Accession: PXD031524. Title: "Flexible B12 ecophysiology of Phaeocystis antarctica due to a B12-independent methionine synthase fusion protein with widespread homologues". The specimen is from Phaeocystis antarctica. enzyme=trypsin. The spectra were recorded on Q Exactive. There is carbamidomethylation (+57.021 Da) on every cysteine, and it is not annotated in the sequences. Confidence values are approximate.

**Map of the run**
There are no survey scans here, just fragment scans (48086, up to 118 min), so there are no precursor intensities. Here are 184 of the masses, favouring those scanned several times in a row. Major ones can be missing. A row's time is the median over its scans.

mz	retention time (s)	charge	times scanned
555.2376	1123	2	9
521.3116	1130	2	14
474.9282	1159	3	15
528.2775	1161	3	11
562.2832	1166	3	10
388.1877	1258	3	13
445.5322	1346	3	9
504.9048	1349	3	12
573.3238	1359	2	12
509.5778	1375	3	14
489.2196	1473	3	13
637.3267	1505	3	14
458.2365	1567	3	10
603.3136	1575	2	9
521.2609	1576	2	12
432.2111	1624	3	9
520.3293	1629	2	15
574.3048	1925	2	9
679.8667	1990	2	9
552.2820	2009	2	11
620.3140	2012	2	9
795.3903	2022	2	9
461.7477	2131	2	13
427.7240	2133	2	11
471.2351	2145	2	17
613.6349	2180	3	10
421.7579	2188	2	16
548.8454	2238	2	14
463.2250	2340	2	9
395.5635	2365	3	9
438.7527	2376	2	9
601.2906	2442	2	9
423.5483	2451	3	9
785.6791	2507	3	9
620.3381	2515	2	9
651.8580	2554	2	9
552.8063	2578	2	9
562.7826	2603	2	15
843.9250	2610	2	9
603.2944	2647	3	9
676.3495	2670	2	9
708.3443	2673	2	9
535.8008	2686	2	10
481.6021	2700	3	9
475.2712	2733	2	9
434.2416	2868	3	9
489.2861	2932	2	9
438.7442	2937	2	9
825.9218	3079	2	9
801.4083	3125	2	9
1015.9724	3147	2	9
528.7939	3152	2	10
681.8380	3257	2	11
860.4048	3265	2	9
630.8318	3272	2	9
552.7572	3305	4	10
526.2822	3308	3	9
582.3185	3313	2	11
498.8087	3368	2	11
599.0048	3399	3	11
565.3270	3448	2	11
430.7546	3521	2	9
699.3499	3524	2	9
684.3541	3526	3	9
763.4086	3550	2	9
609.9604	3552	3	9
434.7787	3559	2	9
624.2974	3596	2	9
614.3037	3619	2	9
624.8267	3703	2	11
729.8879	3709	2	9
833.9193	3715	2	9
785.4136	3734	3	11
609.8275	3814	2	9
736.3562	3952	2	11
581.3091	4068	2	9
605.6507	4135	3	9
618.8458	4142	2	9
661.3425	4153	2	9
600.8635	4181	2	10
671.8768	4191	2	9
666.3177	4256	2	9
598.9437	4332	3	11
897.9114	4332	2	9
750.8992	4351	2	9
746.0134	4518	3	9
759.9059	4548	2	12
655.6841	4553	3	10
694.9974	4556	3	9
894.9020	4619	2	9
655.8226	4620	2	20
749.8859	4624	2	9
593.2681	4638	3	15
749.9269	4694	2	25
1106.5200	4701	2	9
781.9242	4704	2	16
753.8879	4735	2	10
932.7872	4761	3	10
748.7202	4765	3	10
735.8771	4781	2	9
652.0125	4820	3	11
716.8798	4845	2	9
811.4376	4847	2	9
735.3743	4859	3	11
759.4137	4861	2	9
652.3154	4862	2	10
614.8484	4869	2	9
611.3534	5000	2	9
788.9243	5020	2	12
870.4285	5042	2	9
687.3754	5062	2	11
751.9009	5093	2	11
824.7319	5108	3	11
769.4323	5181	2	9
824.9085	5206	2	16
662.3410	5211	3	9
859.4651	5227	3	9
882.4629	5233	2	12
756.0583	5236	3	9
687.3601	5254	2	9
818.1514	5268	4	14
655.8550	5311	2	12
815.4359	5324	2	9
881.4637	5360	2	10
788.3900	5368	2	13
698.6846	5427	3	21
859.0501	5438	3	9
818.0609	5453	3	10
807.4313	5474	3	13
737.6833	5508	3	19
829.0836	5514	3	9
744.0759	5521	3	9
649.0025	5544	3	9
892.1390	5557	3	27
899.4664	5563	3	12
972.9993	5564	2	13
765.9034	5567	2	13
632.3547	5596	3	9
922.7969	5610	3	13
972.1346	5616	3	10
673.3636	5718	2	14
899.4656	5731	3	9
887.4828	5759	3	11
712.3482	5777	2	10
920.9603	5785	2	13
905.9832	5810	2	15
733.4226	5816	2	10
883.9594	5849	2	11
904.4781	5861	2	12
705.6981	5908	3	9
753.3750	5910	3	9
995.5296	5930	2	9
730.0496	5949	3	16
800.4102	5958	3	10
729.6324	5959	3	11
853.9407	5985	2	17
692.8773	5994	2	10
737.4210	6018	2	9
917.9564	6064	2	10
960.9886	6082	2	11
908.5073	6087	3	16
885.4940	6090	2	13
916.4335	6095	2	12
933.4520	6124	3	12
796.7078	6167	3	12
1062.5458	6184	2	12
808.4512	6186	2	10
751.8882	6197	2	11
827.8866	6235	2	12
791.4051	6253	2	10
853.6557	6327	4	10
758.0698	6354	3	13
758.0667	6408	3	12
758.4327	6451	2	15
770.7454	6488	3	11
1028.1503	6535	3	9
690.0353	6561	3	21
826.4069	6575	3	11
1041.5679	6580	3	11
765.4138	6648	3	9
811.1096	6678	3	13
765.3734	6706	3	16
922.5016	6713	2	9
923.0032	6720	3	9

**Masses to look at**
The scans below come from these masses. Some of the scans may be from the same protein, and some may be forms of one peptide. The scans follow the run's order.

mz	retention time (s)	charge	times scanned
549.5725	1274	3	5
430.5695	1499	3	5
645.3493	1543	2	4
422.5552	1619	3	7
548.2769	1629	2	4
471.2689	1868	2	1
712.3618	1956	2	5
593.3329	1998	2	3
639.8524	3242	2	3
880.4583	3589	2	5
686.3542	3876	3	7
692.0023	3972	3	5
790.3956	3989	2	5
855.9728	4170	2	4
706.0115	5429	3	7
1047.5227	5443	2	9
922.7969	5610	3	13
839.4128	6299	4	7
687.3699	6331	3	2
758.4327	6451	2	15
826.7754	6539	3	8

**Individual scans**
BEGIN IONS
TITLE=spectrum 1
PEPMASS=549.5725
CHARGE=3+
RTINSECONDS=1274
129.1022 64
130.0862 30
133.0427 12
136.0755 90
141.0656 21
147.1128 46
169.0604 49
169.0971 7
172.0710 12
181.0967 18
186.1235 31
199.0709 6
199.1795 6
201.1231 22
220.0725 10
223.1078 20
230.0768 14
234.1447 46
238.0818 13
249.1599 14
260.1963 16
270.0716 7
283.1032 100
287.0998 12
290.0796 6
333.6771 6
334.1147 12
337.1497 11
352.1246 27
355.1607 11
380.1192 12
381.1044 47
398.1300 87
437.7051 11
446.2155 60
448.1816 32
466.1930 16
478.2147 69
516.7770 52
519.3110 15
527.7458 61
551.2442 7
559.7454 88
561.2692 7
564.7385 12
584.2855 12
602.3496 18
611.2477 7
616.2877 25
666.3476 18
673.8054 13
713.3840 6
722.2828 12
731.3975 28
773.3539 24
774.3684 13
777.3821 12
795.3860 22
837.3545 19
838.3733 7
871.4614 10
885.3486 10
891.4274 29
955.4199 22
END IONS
Peak assignments:
| m/z | ion |
|---|---|
| 147.1128 | y_1 +K |
| 234.1447 | y_2 +S |
| 519.3110 | y_4 +K[Dimethyl]E |
| 666.3476 | y_5 +M[Oxidation] |
| 333.6771 | y_5++ |
| 795.3860 | y_6 +E |
| 955.4199 | y_7 +C |
| 478.2147 | y_7++ |
| 559.7454 | y_8++ +Y |
| 616.2877 | y_9++ +L |
| 673.8054 | y_10++ +D |
| 129.1022 | y_1-H2O |
| 130.0862 | y_1-NH3 |
| 602.3496 | y_5-CH4SO |
| 777.3821 | y_6-H2O |
| 891.4274 | y_7-CH4SO |
| 446.2155 | y_7-CH4SO++ |
| 527.7458 | y_8-CH4SO++ |
| 584.2855 | y_9-CH4SO++ |
| 169.0604 | b_2-H2O |
| 283.1032 | b_3-H2O |
| 398.1300 | b_4-H2O |
| 172.0710 | int GN |
| 230.0768 | int ND |
| 287.0998 | int GND |
| 290.0796 | int CE |
| 133.0427 | imm C(cam) |
| 136.0755 | imm Y |
Peptide: EGNDLYCEM[Oxidation]K[Dimethyl]ESK
Reliability: 90%
Protein: ATP synthase subunit beta (atpB, G9FI98)

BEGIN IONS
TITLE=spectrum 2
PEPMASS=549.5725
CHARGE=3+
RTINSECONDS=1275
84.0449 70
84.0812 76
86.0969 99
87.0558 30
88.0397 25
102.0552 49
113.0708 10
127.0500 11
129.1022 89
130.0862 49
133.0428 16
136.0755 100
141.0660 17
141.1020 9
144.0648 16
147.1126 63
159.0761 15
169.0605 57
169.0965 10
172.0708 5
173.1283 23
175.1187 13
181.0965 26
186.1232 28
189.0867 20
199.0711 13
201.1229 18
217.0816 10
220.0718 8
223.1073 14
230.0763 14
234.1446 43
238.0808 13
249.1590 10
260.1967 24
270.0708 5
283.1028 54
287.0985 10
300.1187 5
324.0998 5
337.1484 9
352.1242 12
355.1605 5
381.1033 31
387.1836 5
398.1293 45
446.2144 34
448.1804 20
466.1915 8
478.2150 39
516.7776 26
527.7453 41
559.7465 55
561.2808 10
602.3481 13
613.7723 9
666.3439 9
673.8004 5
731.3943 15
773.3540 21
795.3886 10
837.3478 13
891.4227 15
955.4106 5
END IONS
Same precursor as scan 1 and at about the same time. Shared peaks include scan 1's y_1, y_2, y_5, y_6, y_7, y_7++, y_8++ and y_10++.
Peak assignments:
| m/z | ion |
|---|---|
| 147.1126 | y_1 +K |
| 234.1446 | y_2 +S |
| 666.3439 | y_5 +M[Oxidation]K[Dimethyl]E |
| 795.3886 | y_6 +E |
| 955.4106 | y_7 +C |
| 478.2150 | y_7++ |
| 559.7465 | y_8++ +Y |
| 673.8004 | y_10++ +DL |
| 129.1022 | y_1-H2O |
| 130.0862 | y_1-NH3 |
| 602.3481 | y_5-CH4SO |
| 731.3943 | y_6-CH4SO |
| 891.4227 | y_7-CH4SO |
| 446.2144 | y_7-CH4SO++ |
| 527.7453 | y_8-CH4SO++ |
| 169.0605 | b_2-H2O |
| 283.1028 | b_3-H2O |
| 398.1293 | b_4-H2O |
| 102.0552 | a_1 |
| 159.0761 | a_2 |
| 172.0708 | int GN |
| 189.0867 | int ES-CO |
| 199.0711 | int ES-H2O |
| 217.0816 | int ES |
| 230.0763 | int ND |
| 287.0985 | int GND |
| 324.0998 | int YC |
| 84.0449 | imm E-H2O |
| 84.0812 | imm K-NH3 |
| 86.0969 | imm L/I |
| 87.0558 | imm N |
| 88.0397 | imm D |
| 133.0428 | imm C(cam) |
| 136.0755 | imm Y |
Peptide: EGNDLYCEM[Oxidation]K[Dimethyl]ESK
Reliability: 85%
Protein: ATP synthase subunit beta (atpB, G9FI98)

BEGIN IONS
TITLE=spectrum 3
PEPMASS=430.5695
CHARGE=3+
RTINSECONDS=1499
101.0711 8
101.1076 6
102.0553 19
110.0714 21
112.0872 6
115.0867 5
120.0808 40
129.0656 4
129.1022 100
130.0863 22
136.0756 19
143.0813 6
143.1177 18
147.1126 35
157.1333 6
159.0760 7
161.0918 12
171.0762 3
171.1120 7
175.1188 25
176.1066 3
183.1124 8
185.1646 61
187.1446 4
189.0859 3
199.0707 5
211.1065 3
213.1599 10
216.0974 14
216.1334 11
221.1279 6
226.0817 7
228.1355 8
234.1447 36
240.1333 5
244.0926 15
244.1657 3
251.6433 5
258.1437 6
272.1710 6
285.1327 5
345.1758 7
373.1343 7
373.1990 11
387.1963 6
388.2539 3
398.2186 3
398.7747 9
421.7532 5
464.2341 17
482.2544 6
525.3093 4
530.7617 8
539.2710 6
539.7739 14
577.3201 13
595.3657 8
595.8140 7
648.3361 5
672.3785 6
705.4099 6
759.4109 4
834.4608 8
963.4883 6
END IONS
Peak assignments:
| m/z | ion |
|---|---|
| 147.1126 | y_1 +K |
| 234.1447 | y_2 +S |
| 464.2341 | y_4 +TE |
| 577.3201 | y_5 +L |
| 705.4099 | y_6 +K |
| 834.4608 | y_7 +E |
| 963.4883 | y_8 +E |
| 482.2544 | y_8++ |
| 539.2710 | y_9++ +N |
| 595.8140 | y_10++ +I |
| 213.1599 | b_2 +VI |
| 129.1022 | y_1-H2O |
| 130.0863 | y_1-NH3 |
| 216.1334 | y_2-H2O |
| 345.1758 | y_3-H2O |
| 530.7617 | y_9-NH3++ |
| 185.1646 | a_2 |
| 373.1343 | int NEE |
| 101.1076 | imm K |
| 102.0553 | imm E |
Peptide: VINEEKLTESK
Reliability: 99%
Protein: ATP synthase subunit beta (atpB, G9FI98)

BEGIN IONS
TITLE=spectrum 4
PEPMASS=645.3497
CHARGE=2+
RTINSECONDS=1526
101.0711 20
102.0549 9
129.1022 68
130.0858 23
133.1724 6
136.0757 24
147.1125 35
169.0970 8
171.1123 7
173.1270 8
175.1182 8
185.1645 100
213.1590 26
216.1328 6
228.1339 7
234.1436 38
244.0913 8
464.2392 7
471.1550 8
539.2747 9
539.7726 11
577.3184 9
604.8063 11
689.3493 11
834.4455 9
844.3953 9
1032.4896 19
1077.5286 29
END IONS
The same neutral mass as scan 3, in a different charge state and at about the same time. Shared peaks include that scan's b_2, y_1, y_2, y_4, y_5, y_7 and y_9++.
Peak assignments:
| m/z | ion |
|---|---|
| 147.1125 | y_1 +K |
| 234.1436 | y_2 +S |
| 464.2392 | y_4 +TE |
| 577.3184 | y_5 +L |
| 834.4455 | y_7 +EK |
| 1077.5286 | y_9 +NE |
| 539.2747 | y_9++ |
| 213.1590 | b_2 +VI |
| 129.1022 | y_1-H2O |
| 130.0858 | y_1-NH3 |
| 216.1328 | y_2-H2O |
| 185.1645 | a_2 |
| 228.1339 | int IN |
| 244.0913 | int NE |
| 102.0549 | imm E |
| 539.7726 | y_9++ iso1 |
Peptide: VINEEKLTESK
Reliability: 99%
Protein: ATP synthase subunit beta (atpB, G9FI98)

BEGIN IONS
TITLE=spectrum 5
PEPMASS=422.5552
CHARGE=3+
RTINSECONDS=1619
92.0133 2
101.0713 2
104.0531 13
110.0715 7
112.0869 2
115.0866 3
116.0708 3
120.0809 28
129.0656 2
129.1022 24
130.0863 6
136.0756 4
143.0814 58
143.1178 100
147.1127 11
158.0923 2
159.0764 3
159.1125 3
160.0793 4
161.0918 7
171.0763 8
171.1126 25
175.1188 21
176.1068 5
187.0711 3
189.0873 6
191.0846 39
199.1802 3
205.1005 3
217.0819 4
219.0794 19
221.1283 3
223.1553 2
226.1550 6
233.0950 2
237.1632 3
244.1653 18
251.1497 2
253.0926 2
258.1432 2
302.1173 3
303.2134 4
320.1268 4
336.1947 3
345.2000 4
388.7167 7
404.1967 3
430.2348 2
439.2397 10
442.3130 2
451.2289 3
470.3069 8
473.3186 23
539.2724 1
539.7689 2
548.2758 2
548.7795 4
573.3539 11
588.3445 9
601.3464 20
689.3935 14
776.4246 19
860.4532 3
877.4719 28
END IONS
Peak assignments:
| m/z | ion |
|---|---|
| 175.1188 | y_1 +R |
| 303.2134 | y_2 +K |
| 473.3186 | y_4 +GL |
| 237.1632 | y_4++ |
| 588.3445 | y_5 +D |
| 689.3935 | y_6 +T |
| 345.2000 | y_6++ |
| 776.4246 | y_7 +S |
| 388.7167 | y_7++ |
| 877.4719 | y_8 +T |
| 439.2397 | y_8++ |
| 548.2758 | y_10++ +SM |
| 171.1126 | b_2 +AV |
| 258.1432 | b_3 +S |
| 158.0923 | y_1-NH3 |
| 336.1947 | y_6-H2O++ |
| 860.4532 | y_8-NH3 |
| 430.2348 | y_8-H2O++ |
| 539.2724 | y_10-H2O++ |
| 143.1178 | a_2 |
| 161.0918 | int TS-CO |
| 171.0763 | int TS-H2O |
| 189.0873 | int TS |
| 191.0846 | int SM-CO |
| 205.1005 | int MT-CO |
| 217.0819 | int TD |
| 219.0794 | int SM |
| 233.0950 | int MT |
| 302.1173 | int SMT-H2O |
| 320.1268 | int SMT |
| 104.0531 | imm M |
| 112.0869 | imm R-NH3 |
Peptide: AVSMTSTDGLKR
Reliability: 99%
Protein: ATP synthase subunit beta (atpB, G9FI98)

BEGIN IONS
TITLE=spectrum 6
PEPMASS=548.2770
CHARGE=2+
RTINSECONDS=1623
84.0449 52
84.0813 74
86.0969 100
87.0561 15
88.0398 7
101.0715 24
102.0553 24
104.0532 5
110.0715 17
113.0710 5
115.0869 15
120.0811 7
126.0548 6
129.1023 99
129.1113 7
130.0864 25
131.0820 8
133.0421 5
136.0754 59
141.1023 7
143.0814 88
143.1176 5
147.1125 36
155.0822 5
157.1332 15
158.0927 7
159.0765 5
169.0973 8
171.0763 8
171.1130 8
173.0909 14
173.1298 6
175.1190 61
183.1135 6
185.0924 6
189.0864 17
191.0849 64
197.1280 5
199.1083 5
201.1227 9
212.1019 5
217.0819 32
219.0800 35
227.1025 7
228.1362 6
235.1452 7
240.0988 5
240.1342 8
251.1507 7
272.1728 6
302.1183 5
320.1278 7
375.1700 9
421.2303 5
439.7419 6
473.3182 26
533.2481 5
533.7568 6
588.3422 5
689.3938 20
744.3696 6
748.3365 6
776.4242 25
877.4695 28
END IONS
Relative to scan 5, the neutral mass is about 170.10 Da lighter. Recurring here: that scan's y_1, y_4, y_5, y_6, y_7 and y_8.
Peak assignments:
| m/z | ion |
|---|---|
| 175.1190 | y_1 +R |
| 473.3182 | y_4 +GLK |
| 588.3422 | y_5 +D |
| 689.3938 | y_6 +T |
| 776.4242 | y_7 +S |
| 877.4695 | y_8 +T |
| 219.0800 | b_2 +SM |
| 320.1278 | b_3 +T |
| 158.0927 | y_1-NH3 |
| 302.1183 | b_3-H2O |
| 191.0849 | a_2 |
| 84.0813 | imm K-NH3 |
| 86.0969 | imm L/I |
| 88.0398 | imm D |
| 104.0532 | imm M |
Peptide: SMTSTDGLKR
Reliability: 99%
Protein: ATP synthase subunit beta (atpB, G9FI98)

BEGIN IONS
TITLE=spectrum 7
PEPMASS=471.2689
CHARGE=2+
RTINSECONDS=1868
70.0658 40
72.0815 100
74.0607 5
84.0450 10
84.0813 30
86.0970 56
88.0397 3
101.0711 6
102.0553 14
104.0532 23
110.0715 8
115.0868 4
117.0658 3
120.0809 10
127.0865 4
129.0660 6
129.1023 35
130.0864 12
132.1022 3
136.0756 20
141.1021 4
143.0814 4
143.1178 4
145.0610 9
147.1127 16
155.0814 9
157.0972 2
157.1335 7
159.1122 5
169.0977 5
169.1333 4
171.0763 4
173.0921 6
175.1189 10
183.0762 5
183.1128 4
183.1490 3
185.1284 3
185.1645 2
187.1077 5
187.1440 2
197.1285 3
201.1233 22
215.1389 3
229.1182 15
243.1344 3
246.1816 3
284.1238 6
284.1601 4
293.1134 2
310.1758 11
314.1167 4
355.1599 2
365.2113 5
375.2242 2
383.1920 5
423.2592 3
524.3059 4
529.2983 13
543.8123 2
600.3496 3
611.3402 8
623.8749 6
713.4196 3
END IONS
Peak assignments:
| m/z | ion |
|---|---|
| 147.1127 | y_1 +K |
| 246.1816 | y_2 +V |
| 375.2242 | y_3 +E |
| 529.2983 | y_5 +PG |
| 713.4196 | y_7 +LA |
| 229.1182 | b_2 +VE |
| 129.1023 | y_1-H2O |
| 130.0864 | y_1-NH3 |
| 201.1233 | a_2 |
| 127.0865 | int PG-CO |
| 141.1021 | int AP-CO |
| 155.0814 | int PG |
| 157.1335 | int LA-CO |
| 169.0977 | int AP |
| 185.1284 | int LA |
| 215.1389 | int EL-CO |
| 243.1344 | int EL |
| 284.1238 | int PGE |
| 355.1599 | int APGE |
| 383.1920 | int PGEV |
| 70.0658 | imm P |
| 72.0815 | imm V |
| 84.0450 | imm E-H2O |
| 84.0813 | imm K-NH3 |
| 86.0970 | imm L/I |
| 102.0553 | imm E |
Peptide: VELAPGEVK
Reliability: 60%
Protein: ABC transporter domain-containing protein (PANT1444_LOCUS16223, A0A7S0F1X2), if the peptide is right

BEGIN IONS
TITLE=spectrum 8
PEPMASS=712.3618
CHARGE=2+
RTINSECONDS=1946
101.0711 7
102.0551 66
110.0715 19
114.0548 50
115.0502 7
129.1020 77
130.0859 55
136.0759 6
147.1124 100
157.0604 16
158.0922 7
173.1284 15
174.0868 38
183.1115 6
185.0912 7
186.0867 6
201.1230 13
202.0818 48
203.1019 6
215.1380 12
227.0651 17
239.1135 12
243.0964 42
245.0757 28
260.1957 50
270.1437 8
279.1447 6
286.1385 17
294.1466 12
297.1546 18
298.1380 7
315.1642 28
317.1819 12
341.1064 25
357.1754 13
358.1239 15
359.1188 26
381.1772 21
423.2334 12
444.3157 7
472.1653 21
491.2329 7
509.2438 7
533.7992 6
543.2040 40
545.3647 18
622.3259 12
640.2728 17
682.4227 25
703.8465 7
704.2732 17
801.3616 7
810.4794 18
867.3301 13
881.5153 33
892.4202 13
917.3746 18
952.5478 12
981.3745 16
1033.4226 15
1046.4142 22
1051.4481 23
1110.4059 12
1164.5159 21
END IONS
Peak assignments:
| m/z | ion |
|---|---|
| 147.1124 | y_1 +K |
| 260.1957 | y_2 +I |
| 444.3157 | y_4 +AI |
| 545.3647 | y_5 +T |
| 682.4227 | y_6 +H |
| 810.4794 | y_7 +Q |
| 881.5153 | y_8 +A |
| 952.5478 | y_9 +A |
| 533.7992 | y_10++ +N |
| 114.0548 | b_1 +[Acetyl]-A |
| 243.0964 | b_2 +E |
| 358.1239 | b_3 +D |
| 472.1653 | b_4 +N |
| 543.2040 | b_5 +A |
| 1051.4481 | b_10 |
| 1164.5159 | b_11 +I |
| 129.1020 | y_1-H2O |
| 130.0859 | y_1-NH3 |
| 1033.4226 | b_10-H2O |
| 703.8465 | precursor-NH3++ |
| 158.0922 | int NA-CO |
| 186.0867 | int NA |
| 227.0651 | int ED-H2O |
| 239.1135 | int HT |
| 245.0757 | int ED |
| 341.1064 | int EDN-H2O |
| 359.1188 | int EDN |
| 423.2334 | int HTAI |
| 101.0711 | imm Q |
| 102.0551 | imm E |
| 110.0715 | imm H |
Peptide: [Acetyl]-AEDNAAQHTAIIK
Reliability: 99%
Protein: CSD domain-containing protein (PANT1444_LOCUS10800, A0A7S0ERE0)

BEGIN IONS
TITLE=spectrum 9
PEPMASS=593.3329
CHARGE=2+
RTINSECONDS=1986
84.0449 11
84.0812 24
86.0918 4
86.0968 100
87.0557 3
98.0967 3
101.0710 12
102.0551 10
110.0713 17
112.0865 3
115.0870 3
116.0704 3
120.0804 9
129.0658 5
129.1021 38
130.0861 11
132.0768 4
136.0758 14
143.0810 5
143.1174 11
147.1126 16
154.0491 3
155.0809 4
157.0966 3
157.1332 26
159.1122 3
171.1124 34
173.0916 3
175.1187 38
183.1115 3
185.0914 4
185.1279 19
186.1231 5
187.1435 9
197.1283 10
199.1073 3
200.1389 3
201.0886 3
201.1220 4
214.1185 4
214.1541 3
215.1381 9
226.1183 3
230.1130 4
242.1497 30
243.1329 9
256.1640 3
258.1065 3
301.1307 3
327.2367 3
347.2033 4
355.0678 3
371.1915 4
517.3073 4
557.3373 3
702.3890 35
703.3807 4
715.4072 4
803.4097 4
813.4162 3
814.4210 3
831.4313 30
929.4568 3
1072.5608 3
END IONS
Peak assignments:
| m/z | ion |
|---|---|
| 175.1187 | y_1 +R |
| 347.2033 | y_3 +TA |
| 517.3073 | y_5 +AV |
| 702.3890 | y_7 +GQ |
| 831.4313 | y_8 +E |
| 171.1124 | b_2 +LG |
| 242.1497 | b_3 +A |
| 813.4162 | y_8-H2O |
| 143.1174 | a_2 |
| 214.1541 | a_3 |
| 129.0658 | int GA |
| 155.0809 | int TA-H2O |
| 157.1332 | int AI-CO |
| 173.0916 | int TA |
| 183.1115 | int VT-H2O |
| 185.1279 | int AI |
| 201.1220 | int VT |
| 215.1381 | int IE-CO |
| 243.1329 | int IE |
| 371.1915 | int GAIE |
| 84.0449 | imm E-H2O |
| 86.0968 | imm L/I |
| 101.0710 | imm Q |
| 102.0551 | imm E |
| 112.0865 | imm R-NH3 |
Peptide: LGAIEGQAVTAR
Reliability: 99%
Protein: ABC transporter domain-containing protein (PANT1444_LOCUS16223, A0A7S0F1X2)

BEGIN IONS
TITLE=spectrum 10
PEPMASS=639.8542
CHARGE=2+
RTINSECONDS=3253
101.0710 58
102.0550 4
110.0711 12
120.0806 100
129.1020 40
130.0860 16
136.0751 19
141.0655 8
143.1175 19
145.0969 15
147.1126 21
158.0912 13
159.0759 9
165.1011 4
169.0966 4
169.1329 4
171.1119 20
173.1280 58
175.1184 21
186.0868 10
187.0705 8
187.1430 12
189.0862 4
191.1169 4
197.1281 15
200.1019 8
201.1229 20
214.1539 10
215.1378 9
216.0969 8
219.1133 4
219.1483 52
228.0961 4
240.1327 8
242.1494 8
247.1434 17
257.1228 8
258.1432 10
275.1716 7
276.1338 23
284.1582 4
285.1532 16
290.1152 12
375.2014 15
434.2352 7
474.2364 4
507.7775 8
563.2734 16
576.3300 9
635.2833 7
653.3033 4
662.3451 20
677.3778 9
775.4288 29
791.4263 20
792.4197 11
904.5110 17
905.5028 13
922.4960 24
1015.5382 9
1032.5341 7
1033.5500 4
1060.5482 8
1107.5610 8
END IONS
Peak assignments:
| m/z | ion |
|---|---|
| 147.1126 | y_1 +K |
| 275.1716 | y_2 +Q |
| 576.3300 | y_5 +STL |
| 677.3778 | y_6 +T |
| 791.4263 | y_7 +N |
| 904.5110 | y_8 +I |
| 247.1434 | b_2 +VF |
| 375.2014 | b_3 +Q |
| 129.1020 | y_1-H2O |
| 130.0860 | y_1-NH3 |
| 258.1432 | y_2-NH3 |
| 1015.5382 | y_9-NH3 |
| 507.7775 | y_9-H2O++ |
| 219.1483 | a_2 |
| 101.0710 | imm Q |
| 120.0806 | imm F |
Peptide: VFQINTSTLQK
Reliability: 99%
Protein: Clathrin/coatomer adaptor adaptin-like N-terminal domain-containing protein (PANT1444_LOCUS19258, A0A7S0NE38)

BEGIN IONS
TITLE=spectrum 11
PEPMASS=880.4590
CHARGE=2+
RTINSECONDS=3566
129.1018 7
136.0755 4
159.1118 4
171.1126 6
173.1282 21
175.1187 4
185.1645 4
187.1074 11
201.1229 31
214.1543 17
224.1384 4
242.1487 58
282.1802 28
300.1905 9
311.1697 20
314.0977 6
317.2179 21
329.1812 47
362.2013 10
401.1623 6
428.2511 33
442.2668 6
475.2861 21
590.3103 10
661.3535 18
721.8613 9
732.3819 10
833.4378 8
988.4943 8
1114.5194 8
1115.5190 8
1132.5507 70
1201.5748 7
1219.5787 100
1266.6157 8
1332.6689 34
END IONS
Peak assignments:
| m/z | ion |
|---|---|
| 362.2013 | y_3 +NTK |
| 475.2861 | y_4 +L |
| 590.3103 | y_5 +D |
| 661.3535 | y_6 +A |
| 732.3819 | y_7 +A |
| 833.4378 | y_8 +T |
| 1132.5507 | y_11 +PSD |
| 1219.5787 | y_12 +S |
| 1332.6689 | y_13 +I |
| 187.1074 | b_2 +VS |
| 300.1905 | b_3 +I |
| 428.2511 | b_4 +Q |
| 129.1018 | y_1-H2O |
| 1114.5194 | y_11-H2O |
| 1115.5190 | y_11-NH3 |
| 1201.5748 | y_12-H2O |
| 721.8613 | y_14-H2O++ |
| 282.1802 | b_3-H2O |
| 159.1118 | a_2 |
| 173.1282 | int SI-CO |
| 201.1229 | int SI |
| 214.1543 | int IQ-CO |
| 242.1487 | int IQ |
| 311.1697 | int SIQ-H2O |
| 329.1812 | int SIQ |
| 442.2668 | int SIQI |
Peptide: VSIQISPSDTAADLNTK
Reliability: 99%
Protein: Ubiquitin-like domain-containing protein (PANT1444_LOCUS358, A0A7S0H5B8)

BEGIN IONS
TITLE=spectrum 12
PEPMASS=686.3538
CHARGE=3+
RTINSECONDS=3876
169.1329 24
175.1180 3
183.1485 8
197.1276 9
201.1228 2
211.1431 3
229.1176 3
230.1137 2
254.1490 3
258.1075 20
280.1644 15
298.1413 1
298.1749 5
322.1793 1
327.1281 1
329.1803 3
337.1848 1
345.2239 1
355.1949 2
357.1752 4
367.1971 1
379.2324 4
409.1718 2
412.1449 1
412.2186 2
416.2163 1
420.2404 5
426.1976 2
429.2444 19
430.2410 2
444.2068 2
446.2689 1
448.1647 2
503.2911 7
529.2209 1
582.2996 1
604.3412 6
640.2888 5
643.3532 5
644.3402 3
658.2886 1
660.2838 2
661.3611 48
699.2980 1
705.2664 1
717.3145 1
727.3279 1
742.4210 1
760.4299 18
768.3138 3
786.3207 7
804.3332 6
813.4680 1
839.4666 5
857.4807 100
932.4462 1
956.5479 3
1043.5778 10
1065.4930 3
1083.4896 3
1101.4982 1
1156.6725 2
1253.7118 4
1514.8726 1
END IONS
Peak assignments:
| m/z | ion |
|---|---|
| 175.1180 | y_1 +R |
| 345.2239 | y_3 +LG |
| 446.2689 | y_4 +T |
| 503.2911 | y_5 +G |
| 604.3412 | y_6 +T |
| 661.3611 | y_7 +G |
| 760.4299 | y_8 +V |
| 857.4807 | y_9 +P |
| 429.2444 | y_9++ |
| 956.5479 | y_10 +V |
| 1043.5778 | y_11 +S |
| 1156.6725 | y_12 +I |
| 1253.7118 | y_13 +P |
| 258.1075 | b_3 +GAE |
| 357.1752 | b_4 +V |
| 444.2068 | b_5 +S |
| 660.2838 | b_7 +DT |
| 804.3332 | b_9 +GS |
| 1101.4982 | b_12 +PIS |
| 643.3532 | y_7-H2O |
| 644.3402 | y_7-NH3 |
| 322.1793 | y_7-H2O++ |
| 742.4210 | y_8-H2O |
| 839.4666 | y_9-H2O |
| 420.2404 | y_9-H2O++ |
| 426.1976 | b_5-H2O |
| 699.2980 | b_8-H2O |
| 786.3207 | b_9-H2O |
| 1083.4896 | b_12-H2O |
| 230.1137 | a_3 |
| 329.1803 | a_4 |
| 169.1329 | int VP-CO |
| 183.1485 | int PI-CO |
| 197.1276 | int VP |
| 201.1228 | int IS |
| 211.1431 | int PI |
| 229.1176 | int EV |
| 254.1490 | int PVG |
| 280.1644 | int SPI-H2O |
| 298.1749 | int SPI |
| 355.1949 | int GSPI |
| 412.2186 | int PVGTG |
Peptide: GAEVSDTGSPISVPVGTGTLGR
Reliability: 99%
Protein: ATP synthase subunit beta (atpB, G9FI98)

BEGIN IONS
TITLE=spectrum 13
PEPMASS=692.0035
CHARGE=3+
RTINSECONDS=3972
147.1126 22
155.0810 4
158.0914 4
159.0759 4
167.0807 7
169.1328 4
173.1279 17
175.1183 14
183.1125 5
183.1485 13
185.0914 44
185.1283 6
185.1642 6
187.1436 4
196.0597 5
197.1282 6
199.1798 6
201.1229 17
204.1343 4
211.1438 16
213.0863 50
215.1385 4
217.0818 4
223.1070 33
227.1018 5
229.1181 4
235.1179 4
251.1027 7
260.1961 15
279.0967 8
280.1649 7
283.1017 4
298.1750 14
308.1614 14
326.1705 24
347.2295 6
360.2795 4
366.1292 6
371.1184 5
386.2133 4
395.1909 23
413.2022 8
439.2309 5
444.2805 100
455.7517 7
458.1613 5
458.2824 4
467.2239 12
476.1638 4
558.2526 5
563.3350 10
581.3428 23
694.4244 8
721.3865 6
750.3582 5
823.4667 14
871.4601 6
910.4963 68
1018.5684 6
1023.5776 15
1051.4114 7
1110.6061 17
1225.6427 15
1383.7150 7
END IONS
Peak assignments:
| m/z | ion |
|---|---|
| 147.1126 | y_1 +K |
| 260.1961 | y_2 +I |
| 347.2295 | y_3 +S |
| 444.2805 | y_4 +P |
| 581.3428 | y_5 +H |
| 694.4244 | y_6 +I |
| 823.4667 | y_7 +E |
| 910.4963 | y_8 +S |
| 455.7517 | y_8++ |
| 1023.5776 | y_9 +I |
| 1110.6061 | y_10 +S |
| 1225.6427 | y_11 +D |
| 1383.7150 | y_13 +GT |
| 213.0863 | b_2 +DP |
| 326.1705 | b_3 +L |
| 413.2022 | b_4 +S |
| 1051.4114 | b_10 |
| 563.3350 | y_5-H2O |
| 308.1614 | b_3-H2O |
| 395.1909 | b_4-H2O |
| 558.2526 | b_5-H2O |
| 185.0914 | a_2 |
| 298.1750 | a_3 |
| 159.0759 | int GT |
| 173.1279 | int LS-CO |
| 183.1125 | int LS-H2O |
| 183.1485 | int PL-CO |
| 201.1229 | int LS |
| 211.1438 | int PL |
| 217.0818 | int TD |
| 223.1070 | int SY-CO |
| 235.1179 | int HP |
| 251.1027 | int SY |
| 279.0967 | int YD |
| 366.1292 | int SYD |
| 467.2239 | int SEIH |
Peptide: DPLSYDGTDSISEIHPSIK
Reliability: 99%
Protein: Photosystem II cytochrome c550 (psbV, G9FI61)

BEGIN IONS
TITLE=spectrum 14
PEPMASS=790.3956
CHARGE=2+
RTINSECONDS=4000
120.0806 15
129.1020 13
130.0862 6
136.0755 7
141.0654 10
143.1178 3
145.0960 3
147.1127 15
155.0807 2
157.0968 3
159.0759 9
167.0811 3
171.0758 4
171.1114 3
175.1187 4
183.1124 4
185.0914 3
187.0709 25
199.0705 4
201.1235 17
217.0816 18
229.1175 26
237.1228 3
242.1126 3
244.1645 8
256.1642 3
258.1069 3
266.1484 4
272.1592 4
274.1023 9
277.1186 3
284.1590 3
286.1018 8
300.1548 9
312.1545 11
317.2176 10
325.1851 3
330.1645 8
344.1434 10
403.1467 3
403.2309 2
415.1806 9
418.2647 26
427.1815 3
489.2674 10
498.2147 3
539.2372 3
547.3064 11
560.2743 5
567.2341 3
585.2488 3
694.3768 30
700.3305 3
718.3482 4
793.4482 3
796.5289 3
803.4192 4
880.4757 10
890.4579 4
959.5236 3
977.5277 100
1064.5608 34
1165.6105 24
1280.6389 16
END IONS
Peak assignments:
| m/z | ion |
|---|---|
| 147.1127 | y_1 +K |
| 317.2176 | y_3 +GI |
| 418.2647 | y_4 +T |
| 547.3064 | y_5 +E |
| 694.3768 | y_6 +F |
| 793.4482 | y_7 +V |
| 880.4757 | y_8 +S |
| 977.5277 | y_9 +P |
| 489.2674 | y_9++ |
| 1064.5608 | y_10 +S |
| 1165.6105 | y_11 +T |
| 1280.6389 | y_12 +D |
| 187.0709 | b_2 +AD |
| 300.1548 | b_3 +L |
| 415.1806 | b_4 +D |
| 129.1020 | y_1-H2O |
| 130.0862 | y_1-NH3 |
| 959.5236 | y_9-H2O |
| 498.2147 | b_5-H2O |
| 585.2488 | b_6-H2O |
| 159.0759 | a_2 |
| 272.1592 | a_3 |
| 143.1178 | int GI-CO |
| 157.0968 | int SP-CO |
| 167.0811 | int SP-H2O |
| 171.1114 | int GI |
| 185.0914 | int SP |
| 199.0705 | int DT-H2O |
| 201.1235 | int DL-CO |
| 217.0816 | int DT |
| 229.1175 | int DL |
| 266.1484 | int PSV-H2O |
| 277.1186 | int FE |
| 284.1590 | int PSV |
| 312.1545 | int LDT-H2O |
| 330.1645 | int LDT |
| 344.1434 | int DLD |
| 560.2743 | int PSVFE |
| 120.0806 | imm F |
Peptide: ADLDTSPSVFETGIK
Reliability: 99%
Protein: ATP synthase subunit beta (atpB, G9FI98)

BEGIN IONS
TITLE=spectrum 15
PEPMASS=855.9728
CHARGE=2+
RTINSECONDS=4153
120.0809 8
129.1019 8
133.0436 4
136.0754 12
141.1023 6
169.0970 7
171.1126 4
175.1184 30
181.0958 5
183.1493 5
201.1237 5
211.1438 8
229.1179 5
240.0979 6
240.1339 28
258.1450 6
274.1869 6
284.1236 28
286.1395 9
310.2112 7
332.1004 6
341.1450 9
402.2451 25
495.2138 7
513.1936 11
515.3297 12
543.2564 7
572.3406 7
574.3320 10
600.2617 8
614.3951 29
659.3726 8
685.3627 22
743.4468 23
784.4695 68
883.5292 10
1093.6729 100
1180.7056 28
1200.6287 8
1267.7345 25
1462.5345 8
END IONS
Peak assignments:
| m/z | ion |
|---|---|
| 175.1184 | y_1 +R |
| 574.3320 | y_5 |
| 784.4695 | y_7 +PI |
| 883.5292 | y_8 +V |
| 1093.6729 | y_10 +PI |
| 1180.7056 | y_11 +S |
| 1267.7345 | y_12 +S |
| 258.1450 | b_3 +GTV |
| 240.1339 | b_3-H2O |
| 600.2617 | b_7-H2O |
| 171.1126 | int VA |
| 183.1493 | int PI-CO |
| 201.1237 | int TV |
| 211.1438 | int PI |
| 286.1395 | int VAD |
| 310.2112 | int PIV |
Peptide: GTVADSSPIVPISAQLR
Reliability: 99%
Protein: protein-synthesizing GTPase (PANT1444_LOCUS15271, A0A7S0EZC6)

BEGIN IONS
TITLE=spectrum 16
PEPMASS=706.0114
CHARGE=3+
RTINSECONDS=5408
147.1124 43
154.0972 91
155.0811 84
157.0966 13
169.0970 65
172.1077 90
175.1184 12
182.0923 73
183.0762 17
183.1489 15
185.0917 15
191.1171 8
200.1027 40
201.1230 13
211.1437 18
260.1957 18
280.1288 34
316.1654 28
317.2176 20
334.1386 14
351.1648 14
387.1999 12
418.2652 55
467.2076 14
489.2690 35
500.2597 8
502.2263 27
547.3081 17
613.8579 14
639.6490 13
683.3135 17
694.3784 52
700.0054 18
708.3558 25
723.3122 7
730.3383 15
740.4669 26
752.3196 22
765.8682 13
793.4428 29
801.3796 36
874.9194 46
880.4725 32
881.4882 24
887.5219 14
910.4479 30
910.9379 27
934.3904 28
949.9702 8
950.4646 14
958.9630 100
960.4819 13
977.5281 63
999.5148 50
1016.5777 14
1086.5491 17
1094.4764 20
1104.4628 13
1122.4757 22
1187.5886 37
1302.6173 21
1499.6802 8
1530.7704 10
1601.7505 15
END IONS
Peak assignments: -
Peptide: unidentified

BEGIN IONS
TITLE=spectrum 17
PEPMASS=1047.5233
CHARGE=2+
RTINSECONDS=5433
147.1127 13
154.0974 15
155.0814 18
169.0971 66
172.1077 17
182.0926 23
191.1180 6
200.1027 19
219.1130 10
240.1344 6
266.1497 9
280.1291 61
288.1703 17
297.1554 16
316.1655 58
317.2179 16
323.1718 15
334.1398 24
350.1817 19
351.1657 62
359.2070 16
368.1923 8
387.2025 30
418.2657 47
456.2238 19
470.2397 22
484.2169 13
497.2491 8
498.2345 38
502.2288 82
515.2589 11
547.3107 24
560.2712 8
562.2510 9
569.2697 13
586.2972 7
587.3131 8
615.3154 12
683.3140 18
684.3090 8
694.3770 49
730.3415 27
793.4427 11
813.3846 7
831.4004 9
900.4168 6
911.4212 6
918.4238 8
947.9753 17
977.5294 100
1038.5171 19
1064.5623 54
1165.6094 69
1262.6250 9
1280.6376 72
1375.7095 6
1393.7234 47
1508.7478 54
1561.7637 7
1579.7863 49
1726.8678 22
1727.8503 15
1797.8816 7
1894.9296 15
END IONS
Compared with scan 14, the neutral mass is about 514.26 Da heavier. Shared peaks include that scan's y_4, y_5, y_6, y_7, y_9, y_10, y_11 and y_12.
Peak assignments:
| m/z | ion |
|---|---|
| 147.1127 | y_1 +K |
| 317.2179 | y_3 +GI |
| 418.2657 | y_4 +T |
| 547.3107 | y_5 +E |
| 694.3770 | y_6 +F |
| 793.4427 | y_7 +V |
| 977.5294 | y_9 +PS |
| 1064.5623 | y_10 +S |
| 1165.6094 | y_11 +T |
| 1280.6376 | y_12 +D |
| 1393.7234 | y_13 +L |
| 1508.7478 | y_14 +D |
| 1579.7863 | y_15 +A |
| 1797.8816 | y_17 +AF |
| 1894.9296 | y_18 +P |
| 947.9753 | y_18++ |
| 200.1027 | b_2 +QA |
| 297.1554 | b_3 +P |
| 368.1923 | b_4 +A |
| 515.2589 | b_5 +F |
| 586.2972 | b_6 +A |
| 1262.6250 | y_12-H2O |
| 1375.7095 | y_13-H2O |
| 1561.7637 | y_15-H2O |
| 182.0926 | b_2-H2O |
| 280.1291 | b_3-NH3 |
| 350.1817 | b_4-H2O |
| 351.1657 | b_4-NH3 |
| 497.2491 | b_5-H2O |
| 498.2345 | b_5-NH3 |
| 569.2697 | b_6-NH3 |
| 683.3140 | b_7-H2O |
| 911.4212 | b_9-H2O |
| 172.1077 | a_2 |
| 1038.5171 | precursor-H2O++ |
| 169.0971 | int AP |
| 191.1180 | int AF-CO |
| 219.1130 | int AF |
| 240.1344 | int APA |
| 316.1655 | int PAF |
| 334.1398 | int FAD |
| 387.2025 | int APAF |
| 502.2288 | int PAFAD |
| 560.2712 | int PSVFE |
| 615.3154 | int PAFADL |
Peptide: QAPAFADLDTSPSVFETGIK
Reliability: 99%
Protein: ATP synthase subunit beta (atpB, G9FI98)

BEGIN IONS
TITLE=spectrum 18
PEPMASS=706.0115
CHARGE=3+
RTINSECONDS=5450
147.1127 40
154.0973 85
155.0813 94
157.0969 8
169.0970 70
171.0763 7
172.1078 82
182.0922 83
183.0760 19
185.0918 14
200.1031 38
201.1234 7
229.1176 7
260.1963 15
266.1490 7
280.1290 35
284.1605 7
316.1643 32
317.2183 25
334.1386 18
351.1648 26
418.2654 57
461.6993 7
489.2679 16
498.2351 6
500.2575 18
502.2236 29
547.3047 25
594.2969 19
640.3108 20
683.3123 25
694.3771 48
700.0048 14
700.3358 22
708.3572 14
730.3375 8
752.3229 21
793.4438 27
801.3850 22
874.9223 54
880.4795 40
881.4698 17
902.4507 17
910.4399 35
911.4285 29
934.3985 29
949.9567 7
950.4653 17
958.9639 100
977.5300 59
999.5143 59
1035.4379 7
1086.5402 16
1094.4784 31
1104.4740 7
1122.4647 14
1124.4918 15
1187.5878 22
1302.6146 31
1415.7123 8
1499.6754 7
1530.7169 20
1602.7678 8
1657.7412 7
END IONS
Peak assignments: -
Peptide: no confident match

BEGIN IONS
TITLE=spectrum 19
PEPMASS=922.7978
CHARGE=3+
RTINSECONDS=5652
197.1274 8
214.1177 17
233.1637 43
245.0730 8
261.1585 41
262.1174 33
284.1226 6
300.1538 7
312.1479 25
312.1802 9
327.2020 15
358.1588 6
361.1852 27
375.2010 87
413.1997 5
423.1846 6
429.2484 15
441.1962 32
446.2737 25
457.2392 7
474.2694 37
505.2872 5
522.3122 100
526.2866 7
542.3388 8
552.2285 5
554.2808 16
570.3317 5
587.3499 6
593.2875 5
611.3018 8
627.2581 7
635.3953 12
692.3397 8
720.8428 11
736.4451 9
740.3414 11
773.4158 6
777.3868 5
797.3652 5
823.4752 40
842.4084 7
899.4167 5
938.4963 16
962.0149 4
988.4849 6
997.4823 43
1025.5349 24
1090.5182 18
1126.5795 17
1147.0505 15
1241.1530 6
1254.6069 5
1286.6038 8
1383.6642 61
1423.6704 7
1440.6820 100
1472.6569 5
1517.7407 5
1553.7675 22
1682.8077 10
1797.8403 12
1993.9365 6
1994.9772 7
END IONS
Peak assignments:
| m/z | ion |
|---|---|
| 312.1802 | y_2 +HR |
| 522.3122 | y_4 +PI |
| 635.3953 | y_5 +L |
| 736.4451 | y_6 +T |
| 823.4752 | y_7 +S |
| 938.4963 | y_8 +D |
| 1025.5349 | y_9 +S |
| 1126.5795 | y_10 +T |
| 1286.6038 | y_11 +C |
| 1383.6642 | y_12 +P |
| 692.3397 | y_12++ |
| 1440.6820 | y_13 +G |
| 720.8428 | y_13++ |
| 1553.7675 | y_14 +L |
| 777.3868 | y_14++ |
| 1682.8077 | y_15 +E |
| 1797.8403 | y_16 +D |
| 899.4167 | y_16++ |
| 1993.9365 | y_18 +PV |
| 997.4823 | y_18++ |
| 1090.5182 | y_20++ +GE |
| 1147.0505 | y_21++ +L |
| 261.1585 | b_2 +IF |
| 375.2010 | b_3 +N |
| 474.2694 | b_4 +V |
| 587.3499 | b_5 +L |
| 773.4158 | b_7 +GE |
| 505.2872 | y_4-NH3 |
| 1423.6704 | y_13-NH3 |
| 988.4849 | y_18-H2O++ |
| 457.2392 | b_4-NH3 |
| 570.3317 | b_5-NH3 |
| 233.1637 | a_2 |
| 446.2737 | a_4 |
| 197.1274 | int PV |
| 214.1177 | int NV |
| 262.1174 | int FN |
| 284.1226 | int GEP |
| 300.1538 | int LGE |
| 327.2020 | int NVL |
| 358.1588 | int DEL |
| 361.1852 | int FNV |
| 441.1962 | int EPVD |
| 554.2808 | int PVDEL |
| 611.3018 | int PVDELG |
Peptide: IFNVLGEPVDELGPCTSDSTLPIHR
Reliability: 99%
Protein: ATP synthase subunit beta (atpB, G9FI98)

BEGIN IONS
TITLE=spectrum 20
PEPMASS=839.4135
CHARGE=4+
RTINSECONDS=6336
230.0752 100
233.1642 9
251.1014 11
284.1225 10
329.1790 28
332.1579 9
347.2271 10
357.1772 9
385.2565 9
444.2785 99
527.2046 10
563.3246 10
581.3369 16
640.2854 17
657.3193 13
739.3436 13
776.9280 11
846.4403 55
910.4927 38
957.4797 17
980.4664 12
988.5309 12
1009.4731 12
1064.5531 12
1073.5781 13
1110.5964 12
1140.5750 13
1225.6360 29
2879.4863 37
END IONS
Compared with scan 13, the neutral mass is about 1280.64 Da heavier. The peaks in common include scan 13's y_3, y_4, y_5, y_8 and y_11.
Peak assignments:
| m/z | ion |
|---|---|
| 347.2271 | y_3 +SIK |
| 444.2785 | y_4 +P |
| 581.3369 | y_5 +H |
| 910.4927 | y_8 +SEI |
| 1225.6360 | y_11 +DSI |
| 230.0752 | b_2 +DN |
| 657.3193 | b_6 |
| 563.3246 | y_5-H2O |
| 527.2046 | b_5-NH3 |
| 640.2854 | b_6-NH3 |
| 251.1014 | int SY |
| 329.1790 | int TNL |
Peptide: DNVTNLVSYFKDPLSYDGTDSISEIHPSIK
Reliability: 90%
Protein: Photosystem II cytochrome c550 (psbV, G9FI61)

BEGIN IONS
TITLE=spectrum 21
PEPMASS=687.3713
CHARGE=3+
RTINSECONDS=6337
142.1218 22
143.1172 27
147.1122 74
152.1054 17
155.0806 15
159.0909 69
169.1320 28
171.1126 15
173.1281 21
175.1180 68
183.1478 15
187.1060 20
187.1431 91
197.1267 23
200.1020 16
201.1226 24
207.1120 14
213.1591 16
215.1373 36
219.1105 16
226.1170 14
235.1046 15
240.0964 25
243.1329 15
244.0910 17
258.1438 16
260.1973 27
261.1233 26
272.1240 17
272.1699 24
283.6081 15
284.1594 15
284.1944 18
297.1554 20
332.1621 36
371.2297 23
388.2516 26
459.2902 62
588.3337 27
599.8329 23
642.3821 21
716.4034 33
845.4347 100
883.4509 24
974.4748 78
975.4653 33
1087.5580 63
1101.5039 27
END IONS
Peak assignments:
| m/z | ion |
|---|---|
| 147.1122 | y_1 +K |
| 260.1973 | y_2 +I |
| 388.2516 | y_3 +Q |
| 459.2902 | y_4 +A |
| 588.3337 | y_5 +E |
| 845.4347 | y_7 +EQ |
| 974.4748 | y_8 +E |
| 1087.5580 | y_9 +L |
| 215.1373 | b_2 +LT |
| 642.3821 | b_7 |
| 371.2297 | y_3-NH3 |
| 197.1267 | b_2-H2O |
| 284.1594 | b_3-H2O |
| 187.1431 | a_2 |
| 143.1172 | int AV-CO |
| 171.1126 | int AV |
| 200.1020 | int AQ |
| 243.1329 | int LE |
| 258.1438 | int SAV |
| 261.1233 | int M[Oxidation]L |
| 284.1944 | int GLL |
| 332.1621 | int LAM[Oxidation] |
Peptide: LTSAVGLLAM[Oxidation]LEEQEAQIK
Reliability: 99%
Protein: 26S proteasome non-ATPase regulatory subunit 1/RPN2 N-terminal domain-containing protein (PANT1444_LOCUS20883, A0A7S0I553)

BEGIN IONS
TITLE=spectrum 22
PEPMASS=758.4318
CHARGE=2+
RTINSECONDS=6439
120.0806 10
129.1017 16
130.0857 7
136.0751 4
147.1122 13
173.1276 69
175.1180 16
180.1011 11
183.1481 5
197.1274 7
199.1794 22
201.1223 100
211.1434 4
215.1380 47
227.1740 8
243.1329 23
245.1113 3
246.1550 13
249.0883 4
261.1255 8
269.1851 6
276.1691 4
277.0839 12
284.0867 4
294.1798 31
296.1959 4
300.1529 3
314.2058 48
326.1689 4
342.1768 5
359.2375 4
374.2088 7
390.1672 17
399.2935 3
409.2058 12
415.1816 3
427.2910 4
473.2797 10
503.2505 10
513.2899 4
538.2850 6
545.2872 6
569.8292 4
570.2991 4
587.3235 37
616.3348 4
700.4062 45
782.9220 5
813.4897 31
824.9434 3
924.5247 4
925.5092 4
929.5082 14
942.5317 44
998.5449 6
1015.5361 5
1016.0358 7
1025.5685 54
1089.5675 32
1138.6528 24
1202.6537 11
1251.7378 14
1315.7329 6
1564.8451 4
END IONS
Peak assignments:
| m/z | ion |
|---|---|
| 175.1180 | y_1 +R |
| 246.1550 | y_2 +A |
| 359.2375 | y_3 +I |
| 473.2797 | y_4 +N |
| 587.3235 | y_5 +N |
| 700.4062 | y_6 +I |
| 813.4897 | y_7 +L |
| 942.5317 | y_8 +E |
| 1089.5675 | y_9 +M[Oxidation] |
| 545.2872 | y_9++ |
| 1202.6537 | y_10 +I |
| 1315.7329 | y_11 +L |
| 201.1223 | b_2 +TV |
| 314.2058 | b_3 +L |
| 427.2910 | b_4 +I |
| 570.2991 | y_5-NH3 |
| 924.5247 | y_8-H2O |
| 925.5092 | y_8-NH3 |
| 513.2899 | y_9-CH4SO++ |
| 1138.6528 | y_10-CH4SO |
| 1251.7378 | y_11-CH4SO |
| 296.1959 | b_3-H2O |
| 1025.5685 | b_9-H2O |
| 173.1276 | a_2 |
| 399.2935 | a_4 |
| 199.1794 | int LI-CO |
| 215.1380 | int EL-CO |
| 227.1740 | int LI |
| 243.1329 | int EL |
| 249.0883 | int M[Oxidation]E-CO |
| 261.1255 | int IM[Oxidation] |
| 277.0839 | int M[Oxidation]E |
| 342.1768 | int INN |
| 374.2088 | int LIM[Oxidation] |
| 390.1672 | int IM[Oxidation]E |
| 503.2505 | int LIM[Oxidation]E |
Peptide: TVLIM[Oxidation]ELINNIAR
Reliability: 99%
Protein: ATP synthase subunit beta (atpB, G9FI98)

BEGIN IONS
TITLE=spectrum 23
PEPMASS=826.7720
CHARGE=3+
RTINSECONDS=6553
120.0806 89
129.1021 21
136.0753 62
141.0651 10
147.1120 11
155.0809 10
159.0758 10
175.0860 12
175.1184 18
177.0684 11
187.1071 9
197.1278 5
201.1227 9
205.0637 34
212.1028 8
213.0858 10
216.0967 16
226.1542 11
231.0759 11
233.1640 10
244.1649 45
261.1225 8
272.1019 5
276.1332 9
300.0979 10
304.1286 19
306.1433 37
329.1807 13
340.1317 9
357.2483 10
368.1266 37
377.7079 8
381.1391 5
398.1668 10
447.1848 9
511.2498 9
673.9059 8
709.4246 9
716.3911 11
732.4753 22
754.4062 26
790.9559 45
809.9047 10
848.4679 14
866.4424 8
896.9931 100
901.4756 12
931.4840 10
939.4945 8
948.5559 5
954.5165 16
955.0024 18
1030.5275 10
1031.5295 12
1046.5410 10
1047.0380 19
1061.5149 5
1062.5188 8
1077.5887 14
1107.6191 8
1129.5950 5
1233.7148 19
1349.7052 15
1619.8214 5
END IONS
Peak assignments:
| m/z | ion |
|---|---|
| 147.1120 | y_1 +K |
| 244.1649 | y_2 +P |
| 357.2483 | y_3 +L |
| 329.1807 | y_6++ +NGE |
| 754.4062 | y_7 +P |
| 377.7079 | y_7++ |
| 901.4756 | y_8 +F |
| 1129.5950 | y_10 +VE |
| 809.9047 | y_15++ |
| 866.4424 | y_16++ +I |
| 159.0758 | b_2 +TG |
| 306.1433 | b_3 +F |
| 1349.7052 | b_13 |
| 129.1021 | y_1-H2O |
| 226.1542 | y_2-H2O |
| 141.0651 | b_2-H2O |
| 398.1668 | int PNGE |
| 511.2498 | int PNGEL |
| 120.0806 | imm F |
Peptide: TGFISQIIGPVVDVEFPNGELPK plus a sodium ion in place of a proton (+21.982 Da), site not determined
Reliability: 90%
Protein: ATP synthase subunit beta (atpB, G9FI98)

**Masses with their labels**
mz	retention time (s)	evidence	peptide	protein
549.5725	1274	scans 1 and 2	EGNDLYCEM[Oxidation]K[Dimethyl]ESK	atpB
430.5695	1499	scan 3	VINEEKLTESK	atpB
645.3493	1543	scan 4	VINEEKLTESK	atpB
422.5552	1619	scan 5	AVSMTSTDGLKR	atpB
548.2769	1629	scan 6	SMTSTDGLKR	atpB
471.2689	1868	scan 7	VELAPGEVK (uncertain)	ABC transporter domain-containing protein (A0A7S0F1X2), if the peptide is right
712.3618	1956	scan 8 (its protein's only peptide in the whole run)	[Acetyl]-AEDNAAQHTAIIK	CSD domain-containing protein (A0A7S0ERE0) (rests on one peptide)
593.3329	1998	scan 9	LGAIEGQAVTAR	ABC transporter domain-containing protein (A0A7S0F1X2)
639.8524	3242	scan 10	VFQINTSTLQK	Clathrin/coatomer adaptor adaptin-like N-terminal domain-containing protein (A0A7S0NE38)
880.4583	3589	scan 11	VSIQISPSDTAADLNTK	Ubiquitin-like domain-containing protein (A0A7S0H5B8)
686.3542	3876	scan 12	GAEVSDTGSPISVPVGTGTLGR	atpB
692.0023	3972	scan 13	DPLSYDGTDSISEIHPSIK	psbV
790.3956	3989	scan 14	ADLDTSPSVFETGIK	atpB
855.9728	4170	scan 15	GTVADSSPIVPISAQLR	protein-synthesizing GTPase (A0A7S0EZC6)
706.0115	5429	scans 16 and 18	no label	-
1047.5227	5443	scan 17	QAPAFADLDTSPSVFETGIK	atpB
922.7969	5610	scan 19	IFNVLGEPVDELGPCTSDSTLPIHR	atpB
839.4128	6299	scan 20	DNVTNLVSYFKDPLSYDGTDSISEIHPSIK	psbV
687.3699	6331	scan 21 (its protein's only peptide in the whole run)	LTSAVGLLAM[Oxidation]LEEQEAQIK	26S proteasome non-ATPase regulatory subunit 1/RPN2 N-terminal domain-containing protein (A0A7S0I553) (rests on one peptide)
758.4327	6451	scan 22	TVLIM[Oxidation]ELINNIAR	atpB
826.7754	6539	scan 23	TGFISQIIGPVVDVEFPNGELPK and a sodium ion in place of a proton (+21.982 Da), position not fixed by the fragments	atpB

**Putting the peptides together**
- Scans 1, 2, 3, 4, 5, 6, 12, 14, 17, 19, 22 and 23: 10 peptides of ATP synthase subunit beta (atpB, G9FI98). These scans cover residues 8-30, 60-138, 163-175 and 192-215 of its 475 residues.
- Scans 13 and 20: 2 peptides of Photosystem II cytochrome c550 (psbV, G9FI61). These scans cover residues 93-122 of its 163 residues.